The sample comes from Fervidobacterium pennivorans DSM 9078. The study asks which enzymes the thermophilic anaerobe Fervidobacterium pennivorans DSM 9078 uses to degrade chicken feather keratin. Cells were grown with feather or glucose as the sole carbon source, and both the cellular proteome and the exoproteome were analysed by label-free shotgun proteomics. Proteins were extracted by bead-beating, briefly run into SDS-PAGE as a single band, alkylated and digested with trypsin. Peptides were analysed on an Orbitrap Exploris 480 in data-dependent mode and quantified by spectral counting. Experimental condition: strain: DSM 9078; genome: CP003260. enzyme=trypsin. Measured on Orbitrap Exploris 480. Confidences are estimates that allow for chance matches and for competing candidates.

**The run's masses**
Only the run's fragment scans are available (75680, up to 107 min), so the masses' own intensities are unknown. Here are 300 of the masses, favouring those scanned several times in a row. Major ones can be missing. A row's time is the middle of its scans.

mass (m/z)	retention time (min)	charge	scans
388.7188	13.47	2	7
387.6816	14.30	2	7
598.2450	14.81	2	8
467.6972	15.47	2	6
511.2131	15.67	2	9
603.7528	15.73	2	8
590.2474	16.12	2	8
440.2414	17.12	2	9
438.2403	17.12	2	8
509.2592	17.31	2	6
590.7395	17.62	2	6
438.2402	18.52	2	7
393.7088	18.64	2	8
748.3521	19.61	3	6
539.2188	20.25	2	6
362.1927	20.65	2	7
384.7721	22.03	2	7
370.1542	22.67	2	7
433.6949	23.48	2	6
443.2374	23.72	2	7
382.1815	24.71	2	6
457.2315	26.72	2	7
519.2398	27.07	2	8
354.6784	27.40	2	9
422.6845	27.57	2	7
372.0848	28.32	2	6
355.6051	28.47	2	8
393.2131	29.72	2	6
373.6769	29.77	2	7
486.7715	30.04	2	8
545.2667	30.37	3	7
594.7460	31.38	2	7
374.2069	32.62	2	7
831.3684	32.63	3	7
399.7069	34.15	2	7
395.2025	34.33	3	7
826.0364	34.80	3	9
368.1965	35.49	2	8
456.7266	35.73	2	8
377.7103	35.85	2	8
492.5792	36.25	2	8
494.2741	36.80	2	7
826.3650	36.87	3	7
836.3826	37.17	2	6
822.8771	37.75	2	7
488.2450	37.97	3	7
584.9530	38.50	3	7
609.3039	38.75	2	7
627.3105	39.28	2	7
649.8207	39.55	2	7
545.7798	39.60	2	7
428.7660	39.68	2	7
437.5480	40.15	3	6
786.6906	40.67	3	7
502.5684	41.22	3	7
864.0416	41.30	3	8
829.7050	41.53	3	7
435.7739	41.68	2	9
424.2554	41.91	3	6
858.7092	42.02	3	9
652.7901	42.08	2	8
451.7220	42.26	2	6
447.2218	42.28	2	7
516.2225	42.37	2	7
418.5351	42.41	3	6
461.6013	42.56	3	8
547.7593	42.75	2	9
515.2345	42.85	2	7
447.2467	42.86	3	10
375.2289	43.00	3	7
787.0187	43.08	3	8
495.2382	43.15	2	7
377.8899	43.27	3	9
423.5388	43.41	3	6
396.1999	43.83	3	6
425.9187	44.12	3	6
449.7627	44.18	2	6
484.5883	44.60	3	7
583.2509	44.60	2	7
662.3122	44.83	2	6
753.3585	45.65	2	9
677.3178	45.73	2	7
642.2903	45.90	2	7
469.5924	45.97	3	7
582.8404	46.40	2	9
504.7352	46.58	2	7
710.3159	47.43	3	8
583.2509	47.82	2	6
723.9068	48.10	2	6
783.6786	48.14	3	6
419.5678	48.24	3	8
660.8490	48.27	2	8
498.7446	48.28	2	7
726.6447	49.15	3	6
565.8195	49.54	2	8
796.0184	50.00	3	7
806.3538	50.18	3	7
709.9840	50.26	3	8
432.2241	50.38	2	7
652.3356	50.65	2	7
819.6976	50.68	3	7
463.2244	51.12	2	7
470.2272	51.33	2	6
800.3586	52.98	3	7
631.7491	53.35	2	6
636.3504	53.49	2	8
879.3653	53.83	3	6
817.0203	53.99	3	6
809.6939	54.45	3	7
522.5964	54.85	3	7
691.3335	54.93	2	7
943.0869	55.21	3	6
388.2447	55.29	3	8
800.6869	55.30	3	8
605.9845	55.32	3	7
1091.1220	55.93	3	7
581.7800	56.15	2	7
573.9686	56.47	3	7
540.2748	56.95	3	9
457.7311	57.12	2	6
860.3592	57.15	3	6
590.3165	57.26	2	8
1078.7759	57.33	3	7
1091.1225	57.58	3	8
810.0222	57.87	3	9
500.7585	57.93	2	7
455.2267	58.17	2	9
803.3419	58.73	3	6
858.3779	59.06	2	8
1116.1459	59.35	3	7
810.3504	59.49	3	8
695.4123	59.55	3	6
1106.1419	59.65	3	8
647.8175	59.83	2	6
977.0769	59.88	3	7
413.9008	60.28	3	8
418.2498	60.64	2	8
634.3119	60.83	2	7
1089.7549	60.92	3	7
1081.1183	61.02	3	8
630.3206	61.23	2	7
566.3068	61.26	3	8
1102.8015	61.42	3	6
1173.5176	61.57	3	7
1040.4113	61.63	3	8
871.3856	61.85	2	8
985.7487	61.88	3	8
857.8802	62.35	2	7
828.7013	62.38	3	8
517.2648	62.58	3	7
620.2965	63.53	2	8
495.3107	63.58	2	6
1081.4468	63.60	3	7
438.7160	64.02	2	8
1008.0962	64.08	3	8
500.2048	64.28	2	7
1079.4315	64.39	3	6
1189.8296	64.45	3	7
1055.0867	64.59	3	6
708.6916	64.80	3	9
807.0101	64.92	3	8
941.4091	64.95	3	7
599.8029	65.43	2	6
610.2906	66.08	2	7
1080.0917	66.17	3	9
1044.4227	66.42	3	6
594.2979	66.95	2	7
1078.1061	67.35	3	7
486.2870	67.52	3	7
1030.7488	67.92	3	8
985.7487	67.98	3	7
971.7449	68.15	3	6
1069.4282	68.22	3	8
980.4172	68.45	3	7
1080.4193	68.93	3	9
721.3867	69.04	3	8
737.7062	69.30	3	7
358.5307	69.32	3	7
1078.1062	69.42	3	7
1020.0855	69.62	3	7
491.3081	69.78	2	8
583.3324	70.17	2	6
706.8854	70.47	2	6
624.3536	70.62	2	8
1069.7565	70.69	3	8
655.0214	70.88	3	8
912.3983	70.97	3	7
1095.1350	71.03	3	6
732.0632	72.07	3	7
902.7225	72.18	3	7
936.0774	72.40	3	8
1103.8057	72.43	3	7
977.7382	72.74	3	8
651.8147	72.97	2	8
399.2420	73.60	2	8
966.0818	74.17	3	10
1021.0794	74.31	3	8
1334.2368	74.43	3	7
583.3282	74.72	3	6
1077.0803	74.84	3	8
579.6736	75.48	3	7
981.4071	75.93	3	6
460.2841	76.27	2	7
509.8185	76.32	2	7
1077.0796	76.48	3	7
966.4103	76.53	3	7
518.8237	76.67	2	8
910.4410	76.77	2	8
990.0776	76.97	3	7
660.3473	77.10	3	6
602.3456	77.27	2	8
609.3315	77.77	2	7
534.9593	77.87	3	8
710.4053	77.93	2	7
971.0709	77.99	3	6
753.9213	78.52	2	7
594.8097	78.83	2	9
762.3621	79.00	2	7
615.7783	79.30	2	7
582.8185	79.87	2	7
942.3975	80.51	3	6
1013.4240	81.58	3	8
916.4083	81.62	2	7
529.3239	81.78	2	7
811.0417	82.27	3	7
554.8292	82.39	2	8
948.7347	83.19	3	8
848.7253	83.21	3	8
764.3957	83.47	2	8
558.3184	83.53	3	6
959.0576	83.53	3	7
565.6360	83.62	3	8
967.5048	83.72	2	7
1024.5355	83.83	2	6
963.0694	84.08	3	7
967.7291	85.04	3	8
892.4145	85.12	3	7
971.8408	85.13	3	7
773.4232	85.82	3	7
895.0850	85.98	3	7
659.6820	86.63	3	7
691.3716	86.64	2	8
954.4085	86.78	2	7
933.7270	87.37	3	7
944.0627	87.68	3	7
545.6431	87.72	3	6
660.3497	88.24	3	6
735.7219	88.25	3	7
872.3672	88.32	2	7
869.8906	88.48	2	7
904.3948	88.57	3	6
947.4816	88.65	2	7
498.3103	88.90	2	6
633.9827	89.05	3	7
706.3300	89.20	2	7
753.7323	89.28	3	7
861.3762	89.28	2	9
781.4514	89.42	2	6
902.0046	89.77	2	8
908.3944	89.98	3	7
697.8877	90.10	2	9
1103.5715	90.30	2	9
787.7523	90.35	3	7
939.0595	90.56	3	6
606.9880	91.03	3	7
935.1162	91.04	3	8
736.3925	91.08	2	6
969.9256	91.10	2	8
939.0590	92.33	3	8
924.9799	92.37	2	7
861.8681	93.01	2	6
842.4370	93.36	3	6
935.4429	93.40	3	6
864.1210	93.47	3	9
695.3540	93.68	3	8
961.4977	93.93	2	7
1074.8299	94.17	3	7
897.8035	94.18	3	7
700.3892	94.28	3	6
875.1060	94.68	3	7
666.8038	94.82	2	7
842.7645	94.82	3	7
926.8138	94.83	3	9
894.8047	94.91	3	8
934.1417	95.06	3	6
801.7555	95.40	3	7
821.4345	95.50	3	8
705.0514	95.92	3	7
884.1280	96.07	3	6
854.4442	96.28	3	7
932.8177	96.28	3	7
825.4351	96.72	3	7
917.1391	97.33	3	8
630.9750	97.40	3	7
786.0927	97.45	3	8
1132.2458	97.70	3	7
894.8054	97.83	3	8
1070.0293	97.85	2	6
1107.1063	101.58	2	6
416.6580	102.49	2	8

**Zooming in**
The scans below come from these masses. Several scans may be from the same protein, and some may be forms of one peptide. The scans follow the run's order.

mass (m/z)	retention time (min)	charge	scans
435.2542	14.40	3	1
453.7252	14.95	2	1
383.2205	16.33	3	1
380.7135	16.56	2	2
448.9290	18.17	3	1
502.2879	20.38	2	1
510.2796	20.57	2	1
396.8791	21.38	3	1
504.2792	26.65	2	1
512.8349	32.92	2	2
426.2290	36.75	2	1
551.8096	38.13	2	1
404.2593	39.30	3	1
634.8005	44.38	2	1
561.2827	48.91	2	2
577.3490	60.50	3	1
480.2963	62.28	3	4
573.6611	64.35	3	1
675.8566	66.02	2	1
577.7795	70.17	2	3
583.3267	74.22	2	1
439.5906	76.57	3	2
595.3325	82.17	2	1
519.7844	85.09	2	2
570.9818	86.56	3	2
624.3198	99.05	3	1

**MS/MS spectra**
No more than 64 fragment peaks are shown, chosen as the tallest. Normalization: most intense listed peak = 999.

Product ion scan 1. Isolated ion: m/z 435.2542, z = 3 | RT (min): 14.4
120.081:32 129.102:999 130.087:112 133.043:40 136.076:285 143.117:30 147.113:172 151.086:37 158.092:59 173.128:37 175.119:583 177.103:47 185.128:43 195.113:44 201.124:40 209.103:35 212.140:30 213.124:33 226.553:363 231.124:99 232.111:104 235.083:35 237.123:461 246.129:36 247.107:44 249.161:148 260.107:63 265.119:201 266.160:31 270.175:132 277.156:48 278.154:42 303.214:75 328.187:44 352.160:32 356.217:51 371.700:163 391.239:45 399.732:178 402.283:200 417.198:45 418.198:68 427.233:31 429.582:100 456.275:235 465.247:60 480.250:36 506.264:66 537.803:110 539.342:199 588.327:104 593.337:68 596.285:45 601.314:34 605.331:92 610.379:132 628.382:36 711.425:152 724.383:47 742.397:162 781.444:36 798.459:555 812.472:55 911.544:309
Possible sequences:
1. KTYLSTAHVKR | very high, 99%
Protein: Glycosyltransferase (Ferpe_0502, H9UAU7)
Fragment ions:
- 175.119: y1
- 798.459: y7
- 237.123: TY-28 internal
- 911.544: y8
- 136.076: imm(Y)
- 456.275: y8^2
- 265.119: TY internal
- 402.283: y3
- 539.342: y4
- 399.732: y7^2
- 711.425: y6
- 249.161: YL-28 internal
- 270.175: y4^2
- 610.379: y5
- 537.803: y9^2
- 588.327: y10^2
- 429.582: parent-17^3
- 303.214: y2
- 158.092: y1-17
- 356.217: y6^2
- 277.156: YL internal
- 247.107: TY-18 internal
- 201.124: LS internal
- 173.128: LS-28 internal
- 209.103: AH internal
- 213.124: b2-17
- 212.140: b2-18

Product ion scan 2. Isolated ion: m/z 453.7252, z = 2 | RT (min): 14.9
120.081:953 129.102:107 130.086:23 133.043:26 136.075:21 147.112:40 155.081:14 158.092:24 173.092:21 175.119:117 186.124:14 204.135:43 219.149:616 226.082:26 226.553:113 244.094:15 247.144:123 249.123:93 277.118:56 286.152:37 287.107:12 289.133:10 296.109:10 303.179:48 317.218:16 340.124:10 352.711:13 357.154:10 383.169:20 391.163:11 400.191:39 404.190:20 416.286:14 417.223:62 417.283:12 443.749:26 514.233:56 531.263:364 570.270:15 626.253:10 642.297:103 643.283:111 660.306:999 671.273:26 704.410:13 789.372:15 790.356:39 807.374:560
Possible sequences:
1. VFENNQR | very high, 99%
Protein: Acetyltransferase, ribosomal protein N-acetylase (Ferpe_1611, H9UDS7)
Fragment ions:
- 660.306: y5
- 120.081: imm(F)
- 219.149: a2
- 807.374: y6
- 531.263: y4
- 247.144: b2
- 175.119: y1
- 643.283: y5-17
- 642.297: y5-18
- 249.123: FE-28 internal
- 417.223: y3
- 277.118: FE internal
- 514.233: y4-17
- 303.179: y2
- 400.191: y3-17
- 286.152: y2-17
- 226.082: EN-18 internal
- 158.092: y1-17
- 404.190: y6^2
- 244.094: EN internal
- 789.372: y6-18
- 391.163: FEN internal
- 357.154: NNQ internal

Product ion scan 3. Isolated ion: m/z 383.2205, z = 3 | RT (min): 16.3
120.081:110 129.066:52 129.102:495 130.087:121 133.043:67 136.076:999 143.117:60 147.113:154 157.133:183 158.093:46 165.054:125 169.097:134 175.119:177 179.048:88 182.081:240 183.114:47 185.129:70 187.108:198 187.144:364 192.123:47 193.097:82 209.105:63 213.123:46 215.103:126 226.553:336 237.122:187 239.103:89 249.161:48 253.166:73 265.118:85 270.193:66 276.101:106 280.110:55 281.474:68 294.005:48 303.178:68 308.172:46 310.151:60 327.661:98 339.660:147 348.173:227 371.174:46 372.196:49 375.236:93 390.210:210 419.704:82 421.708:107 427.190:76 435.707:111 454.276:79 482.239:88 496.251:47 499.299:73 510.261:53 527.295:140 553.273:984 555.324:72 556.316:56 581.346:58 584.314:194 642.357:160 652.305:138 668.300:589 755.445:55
Against scan 1, this peptide measures about 156.10 Da lighter. Shifted by that mass, divided by the ion's charge: scan 1's y2 to 147.113 (y1 here), y4^2 to 192.123 (y3^2 here), y5 to 454.276 (y4 here), y6 to 555.324 (y5 here), y7 to 642.357 (y6 here).
Possible sequences:
1. KTYLSTAHVK | very high, 99%
Protein: Glycosyltransferase (Ferpe_0502, H9UAU7)
Fragment ions:
- 136.076: imm(Y)
- 129.102: y1-18
- 642.357: y6
- 147.113: y1
- 130.087: y1-17
- 454.276: y4
- 555.324: y5
- 755.445: y7
- 192.123: y3^2
- 213.123: b2-17

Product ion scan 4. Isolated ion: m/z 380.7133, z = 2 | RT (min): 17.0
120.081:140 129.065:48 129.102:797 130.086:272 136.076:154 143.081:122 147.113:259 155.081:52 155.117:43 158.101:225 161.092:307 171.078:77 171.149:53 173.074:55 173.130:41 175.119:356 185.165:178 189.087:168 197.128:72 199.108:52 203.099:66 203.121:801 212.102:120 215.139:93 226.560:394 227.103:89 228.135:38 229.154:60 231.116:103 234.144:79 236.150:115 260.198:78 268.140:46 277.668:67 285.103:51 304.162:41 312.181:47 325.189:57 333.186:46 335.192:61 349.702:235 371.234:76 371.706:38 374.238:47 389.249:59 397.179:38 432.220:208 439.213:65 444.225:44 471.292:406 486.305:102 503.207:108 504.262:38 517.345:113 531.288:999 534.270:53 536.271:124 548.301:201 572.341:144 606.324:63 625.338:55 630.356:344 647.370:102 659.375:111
Possible sequences:
1. TSTPNLK | very high, 99%
Protein: Glycosyltransferase (Ferpe_0502, H9UAU7)
Fragment ions:
- 129.102: y1-18
- 471.292: y4
- 161.092: a2
- 130.086: y1-17
- 147.113: y1
- 189.087: b2
- 572.341: y5
- 236.150: y4^2
- 659.375: y6
- 260.198: y2
- 171.078: b2-18
- 277.668: y5-18^2
- 325.189: PNL internal
- 374.238: y3
- 371.706: parent-18^2

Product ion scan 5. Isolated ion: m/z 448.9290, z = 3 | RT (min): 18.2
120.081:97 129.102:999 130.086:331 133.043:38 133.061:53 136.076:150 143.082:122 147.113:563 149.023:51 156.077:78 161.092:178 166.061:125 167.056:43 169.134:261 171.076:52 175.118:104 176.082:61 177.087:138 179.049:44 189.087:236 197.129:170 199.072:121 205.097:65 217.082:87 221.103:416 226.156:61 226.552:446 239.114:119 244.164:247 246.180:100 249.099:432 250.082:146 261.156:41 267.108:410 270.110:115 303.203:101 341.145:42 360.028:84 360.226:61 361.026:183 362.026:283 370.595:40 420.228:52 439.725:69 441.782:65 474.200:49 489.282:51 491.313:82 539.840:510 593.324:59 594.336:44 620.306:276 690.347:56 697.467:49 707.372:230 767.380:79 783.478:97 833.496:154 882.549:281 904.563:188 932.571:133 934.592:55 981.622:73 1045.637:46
Possible sequences:
1. EHPVVARPVGGVK | very high, 99%
Protein: Glycosyltransferase (Ferpe_0502, H9UAU7)
Fragment ions:
- 129.102: y1-18
- 147.113: y1
- 539.840: y11^2
- 249.099: b2-18
- 267.108: b2
- 130.086: y1-17
- 882.549: y9
- 239.114: a2
- 303.203: y3
- 246.180: y2
- 783.478: y8
- 491.313: y10^2
- 981.622: y10
- 441.782: y9^2
- 360.226: y4

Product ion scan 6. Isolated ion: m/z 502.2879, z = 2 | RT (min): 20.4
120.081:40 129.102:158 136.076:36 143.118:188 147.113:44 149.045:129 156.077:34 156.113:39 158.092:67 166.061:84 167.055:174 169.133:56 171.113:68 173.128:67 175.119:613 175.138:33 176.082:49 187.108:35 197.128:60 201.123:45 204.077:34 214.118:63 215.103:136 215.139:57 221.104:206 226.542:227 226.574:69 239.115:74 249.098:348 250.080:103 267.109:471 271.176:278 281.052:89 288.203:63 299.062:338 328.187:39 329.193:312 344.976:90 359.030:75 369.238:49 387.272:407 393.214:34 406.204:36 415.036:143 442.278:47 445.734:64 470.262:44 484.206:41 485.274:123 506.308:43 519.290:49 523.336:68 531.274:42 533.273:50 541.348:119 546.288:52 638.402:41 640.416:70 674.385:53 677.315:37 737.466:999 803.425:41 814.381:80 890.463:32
Relative to scan 5, the neutral mass is about 341.20 Da lighter. The peaks in common include scan 5's b2. Shifted by that mass, divided by the ion's charge: scan 5's y8 to 442.278 (y4 here), y9 to 541.348 (y5 here), y9^2 to 271.176 (y5^2 here), y10 to 640.416 (y6 here), y11^2 to 369.238 (y7^2 here).
Possible sequences:
1. EHPVVARPV | very high, 99%
Protein: Glycosyltransferase (Ferpe_0502, H9UAU7)
Fragment ions:
- 737.466: y7
- 267.109: b2
- 249.098: b2-18
- 271.176: y5^2
- 541.348: y5
- 239.115: a2
- 640.416: y6
- 523.336: PVVAR internal
- 197.128: y2-18
- 215.139: y2
- 369.238: y7^2
- 442.278: y4

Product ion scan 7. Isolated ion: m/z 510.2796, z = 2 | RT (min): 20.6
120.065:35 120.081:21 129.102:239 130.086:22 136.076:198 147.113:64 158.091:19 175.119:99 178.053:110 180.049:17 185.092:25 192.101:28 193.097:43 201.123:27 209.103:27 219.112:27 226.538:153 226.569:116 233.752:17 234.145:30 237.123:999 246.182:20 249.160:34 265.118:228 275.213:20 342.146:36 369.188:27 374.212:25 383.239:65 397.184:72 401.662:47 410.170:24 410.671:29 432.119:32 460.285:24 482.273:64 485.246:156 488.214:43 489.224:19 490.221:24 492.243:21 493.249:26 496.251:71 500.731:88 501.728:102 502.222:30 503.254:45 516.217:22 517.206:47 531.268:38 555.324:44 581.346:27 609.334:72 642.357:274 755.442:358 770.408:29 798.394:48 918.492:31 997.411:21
Relative to scan 3, this peptide measures about 128.10 Da lighter. The peaks in common include scan 3's y1, y5, y6 and y7.
Possible sequences:
1. TYLSTAHVK | very high, 99%
Protein: Glycosyltransferase (Ferpe_0502, H9UAU7)
Fragment ions:
- 237.123: a2
- 755.442: y7
- 642.357: y6
- 129.102: y1-18
- 265.118: b2
- 136.076: imm(Y)
- 397.184: STAH internal
- 383.239: y3
- 147.113: y1
- 555.324: y5
- 201.123: LS internal
- 209.103: AH internal
- 130.086: y1-17
- 246.182: y2

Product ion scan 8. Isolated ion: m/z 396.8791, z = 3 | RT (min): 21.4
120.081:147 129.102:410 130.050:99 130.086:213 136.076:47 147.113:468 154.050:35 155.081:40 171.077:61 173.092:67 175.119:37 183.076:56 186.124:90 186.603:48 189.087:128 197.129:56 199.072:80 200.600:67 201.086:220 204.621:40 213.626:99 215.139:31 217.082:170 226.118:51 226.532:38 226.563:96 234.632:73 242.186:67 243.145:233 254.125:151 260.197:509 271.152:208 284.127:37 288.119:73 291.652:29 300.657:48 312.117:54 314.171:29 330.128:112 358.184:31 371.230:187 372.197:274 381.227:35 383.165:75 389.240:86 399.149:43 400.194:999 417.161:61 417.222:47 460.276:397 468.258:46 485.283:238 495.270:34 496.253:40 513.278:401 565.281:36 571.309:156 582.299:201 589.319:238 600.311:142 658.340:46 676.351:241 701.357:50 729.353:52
Possible sequences:
1. NREISEAELK | low, 50%
2. NRELSEAELK | low, 50%
The I/L forms fit the peaks equally well.
Protein: Glycosyltransferase (Ferpe_0502, H9UAU7)
Fragment ions under the best match:
- 400.194: b3
- 260.197: y2
- 147.113: y1
- 129.102: y1-18
- 513.278: b4
- 460.276: y4
- 372.197: a3
- 676.351: y6
- 589.319: y5
- 485.283: a4
- 201.086: EA internal
- 130.086: y1-17
- 271.152: b2
- 582.299: b5-18
- 371.230: y3-18
- 217.082: SE internal
- 571.309: y5-18
- 254.125: b2-17
- 600.311: b5
- 189.087: SE-28 internal
- 330.128: EAE internal
- 389.240: y3
- 199.072: SE-18 internal
- 383.165: b3-17
- 288.119: SEA internal
- 242.186: y2-18
- 173.092: EA-28 internal
- 200.600: b3^2
- 417.161: SEAE internal
- 183.076: EA-18 internal
- 312.117: EAE-18 internal
- 729.353: b6
- 701.357: a6
- 300.657: b5^2
- 658.340: y6-18
- 496.253: b4-17
- 495.270: b4-18
- 314.171: AEL internal
- 291.652: b5-18^2

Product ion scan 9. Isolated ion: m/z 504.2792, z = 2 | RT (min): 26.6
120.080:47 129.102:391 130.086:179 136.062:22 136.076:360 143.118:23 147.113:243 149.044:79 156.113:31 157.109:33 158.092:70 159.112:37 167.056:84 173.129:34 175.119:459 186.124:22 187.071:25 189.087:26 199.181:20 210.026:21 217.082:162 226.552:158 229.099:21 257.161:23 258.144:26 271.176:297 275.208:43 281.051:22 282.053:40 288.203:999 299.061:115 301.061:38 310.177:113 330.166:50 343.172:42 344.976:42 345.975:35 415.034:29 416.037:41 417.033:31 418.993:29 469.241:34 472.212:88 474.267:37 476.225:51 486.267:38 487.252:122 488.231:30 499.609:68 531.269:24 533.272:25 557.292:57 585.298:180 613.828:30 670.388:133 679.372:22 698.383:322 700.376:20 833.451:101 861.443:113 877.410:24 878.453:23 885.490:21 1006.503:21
Possible sequences:
1. RADELLYK | high, 95%
Protein: PAS domain S-box/diguanylate cyclase (GGDEF) domain-containing protein (Ferpe_1131, H9UCI9)
Fragment ions:
- 129.102: y1-18
- 136.076: imm(Y)
- 698.383: b6
- 147.113: y1
- 585.298: b5
- 130.086: y1-17
- 670.388: a6
- 310.177: y2
- 861.443: b7
- 833.451: a7
- 472.212: b4
- 343.172: b3

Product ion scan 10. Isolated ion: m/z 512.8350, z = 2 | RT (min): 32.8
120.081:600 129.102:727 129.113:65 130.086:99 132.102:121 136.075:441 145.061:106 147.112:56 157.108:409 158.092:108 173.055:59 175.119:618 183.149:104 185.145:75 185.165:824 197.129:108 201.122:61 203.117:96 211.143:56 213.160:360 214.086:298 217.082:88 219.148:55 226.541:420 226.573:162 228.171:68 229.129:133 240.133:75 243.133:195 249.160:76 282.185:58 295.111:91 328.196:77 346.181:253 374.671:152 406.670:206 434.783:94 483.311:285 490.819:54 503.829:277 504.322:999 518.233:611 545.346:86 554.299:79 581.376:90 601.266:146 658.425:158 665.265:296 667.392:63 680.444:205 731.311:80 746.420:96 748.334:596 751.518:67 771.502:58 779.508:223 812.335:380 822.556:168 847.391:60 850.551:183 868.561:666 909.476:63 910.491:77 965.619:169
Possible sequences:
1. RPIITVVAR | low, 50%
2. RPLITVVAR | low, 50%
The I/L forms fit the peaks equally well.
Protein: Glycosyltransferase (Ferpe_0502, H9UAU7)
Fragment ions under the best match:
- 504.322: parent-17^2
- 868.561: y8
- 175.119: y1
- 157.108: y1-18
- 503.829: parent-18^2
- 779.508: b7
- 680.444: b6
- 850.551: b8
- 822.556: a8
- 658.425: y6
- 229.129: y2-17
- 158.092: y1-17
- 434.783: y8^2
- 581.376: b5
- 328.196: y3-17
- 751.518: a7
- 129.113: a1
- 771.502: y7
- 282.185: b5-18^2

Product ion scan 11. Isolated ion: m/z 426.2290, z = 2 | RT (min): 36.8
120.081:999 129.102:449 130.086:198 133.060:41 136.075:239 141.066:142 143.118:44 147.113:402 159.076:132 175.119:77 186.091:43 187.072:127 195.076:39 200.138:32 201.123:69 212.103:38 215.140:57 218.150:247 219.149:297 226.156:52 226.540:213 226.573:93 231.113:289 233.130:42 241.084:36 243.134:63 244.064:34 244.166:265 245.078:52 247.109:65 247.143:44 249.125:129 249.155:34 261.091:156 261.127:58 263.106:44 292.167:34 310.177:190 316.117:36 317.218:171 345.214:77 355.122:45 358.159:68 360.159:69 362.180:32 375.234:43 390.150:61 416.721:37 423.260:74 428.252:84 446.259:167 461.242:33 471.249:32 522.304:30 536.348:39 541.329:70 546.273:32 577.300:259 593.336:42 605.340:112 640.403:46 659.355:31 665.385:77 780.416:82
Relative to scan 9, this peptide measures about 156.10 Da lighter. Recurring here: that scan's y1 and y2. Moved by the same mass: that scan's b3 to 187.072 (b2 here), b4 to 316.117 (b3 here).
Possible sequences:
1. ADELLYK | very high, 99%
Protein: PAS domain S-box/diguanylate cyclase (GGDEF) domain-containing protein (Ferpe_1131, H9UCI9)
Fragment ions:
- 129.102: y1-18
- 147.113: y1
- 136.075: imm(Y)
- 130.086: y1-17
- 310.177: y2
- 159.076: a2
- 187.072: b2
- 780.416: y6
- 665.385: y5
- 423.260: y3
- 358.159: DEL internal
- 536.348: y4
- 316.117: b3
- 292.167: y2-18
- 471.249: DELL internal

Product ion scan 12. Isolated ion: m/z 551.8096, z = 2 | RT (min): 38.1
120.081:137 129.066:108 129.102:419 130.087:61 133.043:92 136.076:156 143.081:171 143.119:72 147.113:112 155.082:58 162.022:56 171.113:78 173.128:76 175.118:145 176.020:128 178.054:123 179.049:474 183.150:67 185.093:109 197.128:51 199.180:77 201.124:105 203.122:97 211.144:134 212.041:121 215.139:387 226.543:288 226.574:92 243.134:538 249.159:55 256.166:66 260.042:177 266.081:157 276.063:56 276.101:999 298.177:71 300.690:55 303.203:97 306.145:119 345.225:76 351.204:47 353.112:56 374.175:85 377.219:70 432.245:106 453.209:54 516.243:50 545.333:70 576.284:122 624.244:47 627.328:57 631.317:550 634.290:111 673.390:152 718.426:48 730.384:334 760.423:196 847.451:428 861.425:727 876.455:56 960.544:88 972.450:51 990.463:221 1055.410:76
Possible sequences:
1. AALSSGALGVEK | high, 90%
Protein: Formate hydrogenlyase subunit 3/multisubunit Na+/H+ antiporter, MnhD subunit (Ferpe_2016, H9UEX0)
Fragment ions:
- 847.451: y9
- 129.102: y1-18
- 760.423: y8
- 143.081: b2
- 673.390: y7
- 147.113: y1
- 432.245: y4
- 960.544: y10
- 545.333: y5
- 256.166: b3
- 130.087: y1-17

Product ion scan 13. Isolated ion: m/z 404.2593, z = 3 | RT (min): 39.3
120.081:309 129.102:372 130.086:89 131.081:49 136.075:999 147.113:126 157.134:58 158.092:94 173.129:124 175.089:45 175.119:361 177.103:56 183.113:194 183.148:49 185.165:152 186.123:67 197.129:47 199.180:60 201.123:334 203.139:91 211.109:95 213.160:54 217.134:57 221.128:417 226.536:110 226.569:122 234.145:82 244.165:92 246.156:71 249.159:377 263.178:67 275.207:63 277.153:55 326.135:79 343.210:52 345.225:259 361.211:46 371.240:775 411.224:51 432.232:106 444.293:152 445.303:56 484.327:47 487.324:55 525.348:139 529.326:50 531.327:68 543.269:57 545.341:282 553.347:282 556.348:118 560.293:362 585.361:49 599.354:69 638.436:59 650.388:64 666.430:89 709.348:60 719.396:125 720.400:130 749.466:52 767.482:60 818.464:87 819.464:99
Possible sequences:
1. VSRPIITVVAR | low, 50%
2. VSRPLITVVAR | low, 50%
The I/L forms fit the peaks equally well.
Protein: Glycosyltransferase (Ferpe_0502, H9UAU7)
Fragment ions under the best match:
- 371.240: y10^3
- 175.119: y1
- 545.341: y5
- 553.347: b5
- 345.225: y3
- 444.293: y4
- 525.348: a5
- 556.348: y10^2
- 158.092: y1-17
- 666.430: b6
- 246.156: y2
- 767.482: b7
- 638.436: a6
- 343.210: b3
- 749.466: b7-18

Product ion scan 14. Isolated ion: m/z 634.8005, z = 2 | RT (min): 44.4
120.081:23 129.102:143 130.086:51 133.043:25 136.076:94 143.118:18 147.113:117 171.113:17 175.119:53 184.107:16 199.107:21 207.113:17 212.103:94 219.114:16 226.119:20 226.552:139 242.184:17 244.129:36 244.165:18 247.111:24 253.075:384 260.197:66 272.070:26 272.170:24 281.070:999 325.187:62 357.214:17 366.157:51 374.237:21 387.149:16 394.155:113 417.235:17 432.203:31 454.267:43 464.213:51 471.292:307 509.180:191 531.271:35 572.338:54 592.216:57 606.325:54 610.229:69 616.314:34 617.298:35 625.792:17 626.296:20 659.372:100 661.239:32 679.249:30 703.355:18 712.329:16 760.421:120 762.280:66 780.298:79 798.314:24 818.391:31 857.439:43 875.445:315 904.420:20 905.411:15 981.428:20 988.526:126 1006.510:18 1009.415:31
Compared with scan 4, this peptide measures about 508.17 Da heavier. The peaks in common include scan 4's y1, y2, y3, y4, y5 and y6.
Possible sequences:
1. C[+39.9949]HIDTSTPNLK | moderate, 75%
Protein: Glycosyltransferase (Ferpe_0502, H9UAU7), if the peptide is right
Fragment ions:
- 281.070: b2
- 253.075: a2
- 875.445: y8
- 471.292: y4
- 509.180: b4
- 129.102: y1-18
- 988.526: y9
- 760.421: y7
- 147.113: y1
- 394.155: b3
- 659.372: y6
- 212.103: PN internal
- 780.298: b7-18
- 610.229: b5
- 260.197: y2
- 325.187: PNL internal
- 592.216: b5-18
- 572.338: y5
- 130.086: y1-17
- 366.157: a3
- 454.267: y4-17
- 857.439: y8-18
- 1009.415: b9
- 679.249: b6-18
- 798.314: b7
- 199.107: TP internal
- 374.237: y3
- 626.296: parent-17^2
- 357.214: y3-17
- 171.113: TP-28 internal
- 242.184: y2-18
- 625.792: parent-18^2
- 184.107: PN-28 internal

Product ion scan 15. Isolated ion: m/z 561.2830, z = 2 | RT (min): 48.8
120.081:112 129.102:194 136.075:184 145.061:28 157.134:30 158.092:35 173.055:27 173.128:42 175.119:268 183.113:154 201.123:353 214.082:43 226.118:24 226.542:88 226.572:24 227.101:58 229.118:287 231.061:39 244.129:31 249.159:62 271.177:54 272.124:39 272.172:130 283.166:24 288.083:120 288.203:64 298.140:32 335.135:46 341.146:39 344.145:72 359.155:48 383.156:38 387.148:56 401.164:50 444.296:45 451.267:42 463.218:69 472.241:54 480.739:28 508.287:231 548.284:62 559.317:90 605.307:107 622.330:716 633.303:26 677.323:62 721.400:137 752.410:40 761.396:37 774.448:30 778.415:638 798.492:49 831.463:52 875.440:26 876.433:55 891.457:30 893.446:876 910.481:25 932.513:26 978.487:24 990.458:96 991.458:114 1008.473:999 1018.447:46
Possible sequences:
1. IDDGVNGYLR | very high, 99%
Protein: Glycosyltransferase (Ferpe_0502, H9UAU7)
Fragment ions:
- 1008.473: y9
- 893.446: y8
- 622.330: y5
- 778.415: y7
- 201.123: a2
- 229.118: b2
- 175.119: y1
- 508.287: y4
- 136.075: imm(Y)
- 721.400: y6
- 288.083: DDG internal
- 991.458: y9-18+i
- 605.307: y5-17
- 990.458: y9-18
- 344.145: b3
- 288.203: y2
- 387.148: DDGV internal
- 271.177: y2-17
- 401.164: b4
- 335.135: NGY internal
- 451.267: y3
- 272.124: DGV internal
- 231.061: DD internal
- 383.156: b4-18
- 761.396: y7-17
- 158.092: y1-17
- 145.061: DG-28 internal
- 173.055: DG internal
- 875.440: y8-18

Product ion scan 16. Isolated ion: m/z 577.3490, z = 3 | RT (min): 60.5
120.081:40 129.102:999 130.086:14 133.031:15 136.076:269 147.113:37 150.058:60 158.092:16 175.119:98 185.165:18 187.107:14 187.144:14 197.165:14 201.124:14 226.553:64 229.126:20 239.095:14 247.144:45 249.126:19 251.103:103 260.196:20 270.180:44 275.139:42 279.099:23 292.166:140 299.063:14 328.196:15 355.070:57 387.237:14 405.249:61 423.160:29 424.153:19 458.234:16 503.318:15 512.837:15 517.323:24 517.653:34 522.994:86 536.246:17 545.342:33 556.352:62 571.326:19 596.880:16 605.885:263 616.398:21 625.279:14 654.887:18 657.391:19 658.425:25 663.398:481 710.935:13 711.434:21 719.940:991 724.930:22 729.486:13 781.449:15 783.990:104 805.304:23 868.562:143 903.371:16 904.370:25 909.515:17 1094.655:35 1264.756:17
Possible sequences:
1. YKIDVSRPIITVVAR | low, 50%
2. YKIDVSRPLITVVAR | low, 50%
The I/L forms fit the peaks equally well.
Protein: Glycosyltransferase (Ferpe_0502, H9UAU7)
Fragment ions under the best match:
- 719.940: y13^2
- 663.398: y12^2
- 136.076: imm(Y)
- 605.885: y11^2
- 868.562: y8
- 292.166: b2
- 783.990: y14^2
- 175.119: y1
- 522.994: y14^3
- 556.352: y10^2
- 405.249: b3
- 270.180: VVA internal
- 275.139: b2-17
- 545.342: y5
- 658.425: y6
- 711.434: y13-17^2
- 654.887: y12-17^2
- 596.880: y11-18^2
- 458.234: DVSR internal
- 158.092: y1-17
- 512.837: y9^2
- 328.196: y3-17
- 387.237: b3-18
- 201.124: TV internal
- 187.107: VS internal
- 710.935: y13-18^2

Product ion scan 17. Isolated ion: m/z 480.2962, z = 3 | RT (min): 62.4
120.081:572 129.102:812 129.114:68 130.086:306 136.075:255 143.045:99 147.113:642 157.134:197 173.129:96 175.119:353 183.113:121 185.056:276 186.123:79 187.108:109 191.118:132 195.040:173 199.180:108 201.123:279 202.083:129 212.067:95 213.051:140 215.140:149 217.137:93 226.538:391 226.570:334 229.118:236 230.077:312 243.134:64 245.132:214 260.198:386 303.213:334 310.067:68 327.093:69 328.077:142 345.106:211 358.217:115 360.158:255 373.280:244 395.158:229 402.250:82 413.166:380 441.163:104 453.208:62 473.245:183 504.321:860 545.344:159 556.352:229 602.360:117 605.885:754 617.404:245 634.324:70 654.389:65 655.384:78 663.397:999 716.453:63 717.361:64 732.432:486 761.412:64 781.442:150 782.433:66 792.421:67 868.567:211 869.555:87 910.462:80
Possible sequences:
1. IDVSRPIITVVAR | low, 50%
2. IDVSRPLITVVAR | low, 50%
The I/L forms fit the peaks equally well.
Protein: Glycosyltransferase (Ferpe_0502, H9UAU7)
Fragment ions under the best match:
- 663.397: y12^2
- 504.321: y9-17^2
- 605.885: y11^2
- 175.119: y1
- 201.123: a2
- 229.118: b2
- 556.352: y10^2
- 868.567: y8
- 545.344: y5
- 129.114: imm(R)
- 654.389: y12-18^2

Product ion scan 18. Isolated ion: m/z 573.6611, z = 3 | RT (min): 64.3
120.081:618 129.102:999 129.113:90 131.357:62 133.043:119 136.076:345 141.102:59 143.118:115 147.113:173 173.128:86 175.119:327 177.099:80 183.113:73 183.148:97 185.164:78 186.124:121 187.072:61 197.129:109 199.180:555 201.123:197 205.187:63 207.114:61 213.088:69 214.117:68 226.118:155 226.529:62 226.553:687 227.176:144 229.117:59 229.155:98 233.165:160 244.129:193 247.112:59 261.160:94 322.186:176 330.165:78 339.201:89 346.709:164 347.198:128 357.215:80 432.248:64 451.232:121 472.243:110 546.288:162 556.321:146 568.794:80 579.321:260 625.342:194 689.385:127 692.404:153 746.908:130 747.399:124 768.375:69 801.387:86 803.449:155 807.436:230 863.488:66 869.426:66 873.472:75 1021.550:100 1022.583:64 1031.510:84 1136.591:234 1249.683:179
Possible sequences:
1. IIDKLDTLDIKEFR | very high, 99%
Protein: PAS domain S-box/diguanylate cyclase (GGDEF) domain-containing protein (Ferpe_1131, H9UCI9)
Fragment ions:
- 120.081: imm(F)
- 199.180: a2
- 175.119: y1
- 579.321: y4
- 1136.591: y9
- 807.436: y6
- 201.123: ID-28 internal
- 625.342: y10^2
- 244.129: DK internal
- 1249.683: y10
- 322.186: y2
- 346.709: y5^2
- 226.118: y3^2
- 803.449: y13^2
- 692.404: y5
- 227.176: b2
- 746.908: y12^2
- 689.385: y11^2
- 451.232: y3
- 472.243: DKLD internal
- 1021.550: y8
- 129.113: imm(R)
- 357.215: IDK internal
- 568.794: y9^2
- 330.165: LDT internal
- 229.117: ID internal

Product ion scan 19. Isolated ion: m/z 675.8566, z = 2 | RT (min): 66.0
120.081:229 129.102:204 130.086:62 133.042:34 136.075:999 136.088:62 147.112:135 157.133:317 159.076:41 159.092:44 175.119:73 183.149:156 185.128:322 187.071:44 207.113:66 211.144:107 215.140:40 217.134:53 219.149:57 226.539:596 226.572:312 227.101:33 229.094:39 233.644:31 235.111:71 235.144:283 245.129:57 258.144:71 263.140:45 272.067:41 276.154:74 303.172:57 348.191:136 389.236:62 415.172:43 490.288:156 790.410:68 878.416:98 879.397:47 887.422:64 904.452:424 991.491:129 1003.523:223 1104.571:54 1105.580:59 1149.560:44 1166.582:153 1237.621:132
Possible sequences:
1. IAYVNNWTLEK | very high, 99%
Protein: PAS domain S-box/diguanylate cyclase (GGDEF) domain-containing protein (Ferpe_1131, H9UCI9)
Fragment ions:
- 136.075: imm(Y)
- 904.452: y7
- 185.128: b2
- 157.133: a2
- 235.144: YV-28 internal
- 1003.523: y8
- 129.102: y1-18
- 490.288: y4
- 1166.582: y9
- 348.191: b3
- 147.112: y1
- 1237.621: y10
- 276.154: y2
- 258.144: y2-18
- 790.410: y6
- 887.422: y7-17
- 130.086: y1-17
- 389.236: y3
- 263.140: YV internal
- 1149.560: y9-17
- 159.092: imm(W)
- 415.172: NNW internal
- 215.140: TL internal
- 229.094: NN internal

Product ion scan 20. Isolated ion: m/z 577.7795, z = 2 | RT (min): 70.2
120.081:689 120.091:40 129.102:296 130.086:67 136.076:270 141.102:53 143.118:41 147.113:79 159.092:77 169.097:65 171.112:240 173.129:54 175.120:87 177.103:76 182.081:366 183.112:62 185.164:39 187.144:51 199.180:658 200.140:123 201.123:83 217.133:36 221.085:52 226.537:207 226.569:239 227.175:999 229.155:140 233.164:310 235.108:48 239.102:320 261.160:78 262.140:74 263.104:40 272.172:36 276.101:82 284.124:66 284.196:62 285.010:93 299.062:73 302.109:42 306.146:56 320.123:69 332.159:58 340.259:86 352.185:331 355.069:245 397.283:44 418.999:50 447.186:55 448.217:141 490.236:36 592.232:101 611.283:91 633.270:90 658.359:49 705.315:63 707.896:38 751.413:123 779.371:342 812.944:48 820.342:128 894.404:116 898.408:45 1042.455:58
Possible sequences:
1. IFDPAYWDK | high, 85%
Protein: Acetyltransferase, ribosomal protein N-acetylase (Ferpe_1611, H9UDS7)
Fragment ions:
- 120.081: imm(F)
- 779.371: y6
- 233.164: a2
- 129.102: y1-18
- 136.076: imm(Y)
- 448.217: y3
- 894.404: y7
- 611.283: y4
- 633.270: PAYWD internal
- 147.113: y1
- 261.160: b2
- 159.092: imm(W)
- 262.140: y2
- 130.086: y1-17
- 284.124: DPA internal
- 332.159: PAY internal
- 306.146: y4^2
- 447.186: DPAY internal

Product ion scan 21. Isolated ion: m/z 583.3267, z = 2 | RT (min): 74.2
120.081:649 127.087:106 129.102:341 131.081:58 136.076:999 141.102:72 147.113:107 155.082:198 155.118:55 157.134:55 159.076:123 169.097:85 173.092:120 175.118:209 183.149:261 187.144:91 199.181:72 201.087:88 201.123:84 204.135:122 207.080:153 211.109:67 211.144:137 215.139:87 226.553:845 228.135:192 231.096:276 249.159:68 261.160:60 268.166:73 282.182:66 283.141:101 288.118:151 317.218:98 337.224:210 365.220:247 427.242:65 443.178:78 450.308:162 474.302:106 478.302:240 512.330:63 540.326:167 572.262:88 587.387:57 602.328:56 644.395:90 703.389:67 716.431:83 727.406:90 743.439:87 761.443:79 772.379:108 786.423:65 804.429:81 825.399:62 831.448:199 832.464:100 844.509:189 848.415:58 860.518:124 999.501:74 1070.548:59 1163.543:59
Possible sequences:
1. TGYSLVEVLGK | very high, 99%
Protein: PAS domain S-box/diguanylate cyclase (GGDEF) domain-containing protein (Ferpe_1131, H9UCI9)
Fragment ions:
- 136.076: imm(Y)
- 129.102: y1-18
- 844.509: y8
- 159.076: b2
- 204.135: y2
- 147.113: y1
- 317.218: y3
- 644.395: y6
- 131.081: a2
Likely interfering peptide: RAQAIYTIDELSVLR/3 at m/z 583.33, with y1 175.118, b4 427.242, y4 474.302, b5 540.326, y5 587.387, b6 703.389, y6 716.431, b7 804.429

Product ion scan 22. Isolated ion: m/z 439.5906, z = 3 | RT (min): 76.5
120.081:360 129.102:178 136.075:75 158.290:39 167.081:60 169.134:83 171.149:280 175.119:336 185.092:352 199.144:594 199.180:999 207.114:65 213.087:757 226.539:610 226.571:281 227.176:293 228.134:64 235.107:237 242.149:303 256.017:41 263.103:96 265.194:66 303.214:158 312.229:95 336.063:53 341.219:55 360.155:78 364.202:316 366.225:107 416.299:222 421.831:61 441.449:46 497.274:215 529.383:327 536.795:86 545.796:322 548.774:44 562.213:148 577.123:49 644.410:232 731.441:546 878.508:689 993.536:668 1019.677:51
Possible sequences:
1. ILPDFSDIIKR | very high, 99%
Protein: PAS domain S-box/diguanylate cyclase (GGDEF) domain-containing protein (Ferpe_1131, H9UCI9)
Fragment ions:
- 199.180: a2
- 213.087: PD internal
- 878.508: y7
- 993.536: y8
- 731.441: y6
- 120.081: imm(F)
- 185.092: PD-28 internal
- 175.119: y1
- 529.383: y4
- 545.796: y9^2
- 364.202: y9^3
- 227.176: b2
- 235.107: FS internal
- 644.410: y5
- 416.299: y3
- 497.274: y8^2
- 303.214: y2
- 562.213: PDFSD internal
- 366.225: y6^2
- 263.103: DF internal
- 536.795: y9-18^2
- 360.155: PDF internal
- 265.194: y4^2
- 207.114: FS-28 internal

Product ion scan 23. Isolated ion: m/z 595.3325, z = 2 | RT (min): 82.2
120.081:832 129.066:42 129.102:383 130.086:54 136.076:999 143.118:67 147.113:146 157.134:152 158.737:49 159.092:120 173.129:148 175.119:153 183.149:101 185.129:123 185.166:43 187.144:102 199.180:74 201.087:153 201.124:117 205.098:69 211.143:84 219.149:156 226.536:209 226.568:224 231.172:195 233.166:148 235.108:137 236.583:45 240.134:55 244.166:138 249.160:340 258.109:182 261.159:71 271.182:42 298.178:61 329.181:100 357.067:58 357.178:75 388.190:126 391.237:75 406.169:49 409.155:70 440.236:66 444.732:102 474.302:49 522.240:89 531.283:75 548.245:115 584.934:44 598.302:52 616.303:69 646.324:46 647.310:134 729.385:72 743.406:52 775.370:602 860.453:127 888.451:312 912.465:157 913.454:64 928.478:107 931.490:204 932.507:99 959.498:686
Possible sequences:
1. ERFDVQLAIV | high, 95%
Protein: Glycosyltransferase (Ferpe_0502, H9UAU7)
Fragment ions:
- 120.081: imm(F)
- 959.498: b8
- 775.370: b6
- 888.451: b7
- 231.172: y2
- 647.310: b5
- 388.190: b6^2
- 548.245: b4
- 444.732: b7^2

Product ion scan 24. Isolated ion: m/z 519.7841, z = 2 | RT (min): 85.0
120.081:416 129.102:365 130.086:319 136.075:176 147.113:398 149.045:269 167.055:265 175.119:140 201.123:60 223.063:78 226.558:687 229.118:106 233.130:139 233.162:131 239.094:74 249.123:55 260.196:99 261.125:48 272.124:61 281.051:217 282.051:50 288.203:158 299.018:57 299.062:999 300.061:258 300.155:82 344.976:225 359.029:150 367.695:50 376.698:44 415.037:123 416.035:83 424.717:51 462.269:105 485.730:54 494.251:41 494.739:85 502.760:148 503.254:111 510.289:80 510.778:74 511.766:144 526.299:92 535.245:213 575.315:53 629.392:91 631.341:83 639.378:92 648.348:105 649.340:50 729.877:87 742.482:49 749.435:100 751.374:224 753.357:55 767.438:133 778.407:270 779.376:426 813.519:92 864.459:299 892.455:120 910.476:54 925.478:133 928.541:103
Possible sequences:
1. IFFEDVLR | very high, 98%
Protein: Glycosyltransferase (Ferpe_0502, H9UAU7)
Fragment ions:
- 120.081: imm(F)
- 864.459: b7
- 778.407: y6
- 751.374: b6
- 288.203: y2
- 175.119: y1
- 925.478: y7
- 233.162: a2
- 631.341: y5
- 510.778: parent-18^2

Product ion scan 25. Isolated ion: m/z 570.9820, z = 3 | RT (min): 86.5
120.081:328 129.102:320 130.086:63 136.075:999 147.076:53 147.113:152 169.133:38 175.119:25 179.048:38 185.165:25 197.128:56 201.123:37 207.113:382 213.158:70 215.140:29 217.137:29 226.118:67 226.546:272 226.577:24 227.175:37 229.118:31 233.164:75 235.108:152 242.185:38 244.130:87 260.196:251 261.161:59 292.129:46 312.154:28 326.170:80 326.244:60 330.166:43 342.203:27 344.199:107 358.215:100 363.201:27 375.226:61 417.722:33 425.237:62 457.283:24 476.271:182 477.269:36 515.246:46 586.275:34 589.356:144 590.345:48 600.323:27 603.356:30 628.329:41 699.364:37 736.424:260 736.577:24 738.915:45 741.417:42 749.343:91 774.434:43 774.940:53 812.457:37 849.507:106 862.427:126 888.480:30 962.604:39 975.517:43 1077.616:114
Possible sequences:
1. YAGVDKDILFLTDLK | very high, 99%
Protein: Glycosyltransferase (Ferpe_0502, H9UAU7)
Fragment ions:
- 136.075: imm(Y)
- 207.113: a2
- 120.081: imm(F)
- 129.102: y1-18
- 736.424: y6
- 260.196: y2
- 476.271: y4
- 147.113: y1
- 235.108: b2
- 589.356: y5
- 862.427: b8
- 1077.616: y9
- 849.507: y7
- 749.343: b7
- 244.130: DK internal
- 233.164: LF-28 internal
- 130.086: y1-17
- 375.226: y3
- 261.161: LF internal
- 197.128: LT-18 internal
- 774.940: y14^2+i
- 292.129: b3
- 738.915: y13^2
- 330.166: LTD internal
- 774.434: y14^2
- 975.517: b9
- 962.604: y8
- 242.185: y2-18
- 227.175: IL internal
- 201.123: DI-28 internal
- 229.118: DI internal
- 603.356: y10^2
- 215.140: LT internal
- 312.154: LTD-18 internal
- 342.203: DIL internal

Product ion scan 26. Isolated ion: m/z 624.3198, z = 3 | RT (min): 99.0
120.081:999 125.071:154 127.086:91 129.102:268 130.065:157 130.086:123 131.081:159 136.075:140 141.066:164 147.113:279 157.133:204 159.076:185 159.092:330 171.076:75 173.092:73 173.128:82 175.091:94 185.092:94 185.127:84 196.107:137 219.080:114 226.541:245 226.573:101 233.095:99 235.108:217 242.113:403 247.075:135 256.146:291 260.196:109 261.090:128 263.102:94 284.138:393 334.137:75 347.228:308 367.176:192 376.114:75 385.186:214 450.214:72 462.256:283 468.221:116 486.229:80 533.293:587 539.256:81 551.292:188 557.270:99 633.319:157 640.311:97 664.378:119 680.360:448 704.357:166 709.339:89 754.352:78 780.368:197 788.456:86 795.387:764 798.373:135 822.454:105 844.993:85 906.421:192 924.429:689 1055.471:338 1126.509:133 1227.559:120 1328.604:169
Possible sequences:
1. FDPWKDLFSAINVYR | high, 90%
Protein: Glycosyltransferase (Ferpe_0502, H9UAU7)
Fragment ions:
- 120.081: imm(F)
- 533.293: y9-17^2
- 159.092: imm(W)
- 235.108: a2
- 551.292: y4
- 136.075: imm(Y)
- 664.378: y5
- 822.454: y7
- 263.102: b2
- 709.339: b12-17^2

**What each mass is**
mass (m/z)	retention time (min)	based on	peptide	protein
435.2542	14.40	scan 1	KTYLSTAHVKR	Glycosyltransferase (H9UAU7)
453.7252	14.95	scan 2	VFENNQR	Acetyltransferase, ribosomal protein N-acetylase (H9UDS7)
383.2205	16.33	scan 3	KTYLSTAHVK	Glycosyltransferase (H9UAU7)
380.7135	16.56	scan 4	TSTPNLK	Glycosyltransferase (H9UAU7)
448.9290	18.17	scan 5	EHPVVARPVGGVK	Glycosyltransferase (H9UAU7)
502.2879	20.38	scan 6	EHPVVARPV	Glycosyltransferase (H9UAU7)
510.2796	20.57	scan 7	TYLSTAHVK	Glycosyltransferase (H9UAU7)
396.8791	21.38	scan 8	NREISEAELK (I or L uncertain)	Glycosyltransferase (H9UAU7)
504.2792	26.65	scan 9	RADELLYK	PAS domain S-box/diguanylate cyclase (GGDEF) domain-containing protein (H9UCI9)
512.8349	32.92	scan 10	RPIITVVAR (I or L uncertain)	Glycosyltransferase (H9UAU7)
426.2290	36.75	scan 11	ADELLYK	PAS domain S-box/diguanylate cyclase (GGDEF) domain-containing protein (H9UCI9)
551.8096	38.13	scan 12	AALSSGALGVEK	Formate hydrogenlyase subunit 3/multisubunit Na+/H+ antiporter, MnhD subunit (H9UEX0)
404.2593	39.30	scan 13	VSRPIITVVAR (I or L uncertain)	Glycosyltransferase (H9UAU7)
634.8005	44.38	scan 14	C[+39.9949]HIDTSTPNLK (uncertain)	Glycosyltransferase (H9UAU7), if the peptide is right
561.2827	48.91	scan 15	IDDGVNGYLR	Glycosyltransferase (H9UAU7)
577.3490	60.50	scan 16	YKIDVSRPIITVVAR (I or L uncertain)	Glycosyltransferase (H9UAU7)
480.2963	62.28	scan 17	IDVSRPIITVVAR (I or L uncertain)	Glycosyltransferase (H9UAU7)
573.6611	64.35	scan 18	IIDKLDTLDIKEFR	PAS domain S-box/diguanylate cyclase (GGDEF) domain-containing protein (H9UCI9)
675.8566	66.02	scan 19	IAYVNNWTLEK	PAS domain S-box/diguanylate cyclase (GGDEF) domain-containing protein (H9UCI9)
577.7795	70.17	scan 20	IFDPAYWDK	Acetyltransferase, ribosomal protein N-acetylase (H9UDS7)
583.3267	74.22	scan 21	TGYSLVEVLGK	PAS domain S-box/diguanylate cyclase (GGDEF) domain-containing protein (H9UCI9)
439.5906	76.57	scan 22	ILPDFSDIIKR	PAS domain S-box/diguanylate cyclase (GGDEF) domain-containing protein (H9UCI9)
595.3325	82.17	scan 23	ERFDVQLAIV	Glycosyltransferase (H9UAU7)
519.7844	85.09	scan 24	IFFEDVLR	Glycosyltransferase (H9UAU7)
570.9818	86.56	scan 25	YAGVDKDILFLTDLK	Glycosyltransferase (H9UAU7)
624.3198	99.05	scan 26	FDPWKDLFSAINVYR	Glycosyltransferase (H9UAU7)

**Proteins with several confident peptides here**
- Scans 1, 3, 4, 5, 6, 7, 8, 10, 13, 15, 16, 17, 23, 24, 25 and 26: 16 peptides of Glycosyltransferase (Ferpe_0502, H9UAU7). These scans cover residues 150-156, 201-210, 216-245, 249-258, 270-292, 329-341, 344-353 and 386-396 of its 406 residues. Scan 14 may belong here too.
- Scans 2 and 20: 2 peptides of Acetyltransferase, ribosomal protein N-acetylase (Ferpe_1611, H9UDS7). These scans cover residues 91-99 and 126-132 of its 178 residues.
- Scans 9, 11, 18, 19, 21 and 22: 6 peptides of PAS domain S-box/diguanylate cyclase (GGDEF) domain-containing protein (Ferpe_1131, H9UCI9). These scans cover residues 56-66, 142-163, 463-476 and 500-507 of its 529 residues.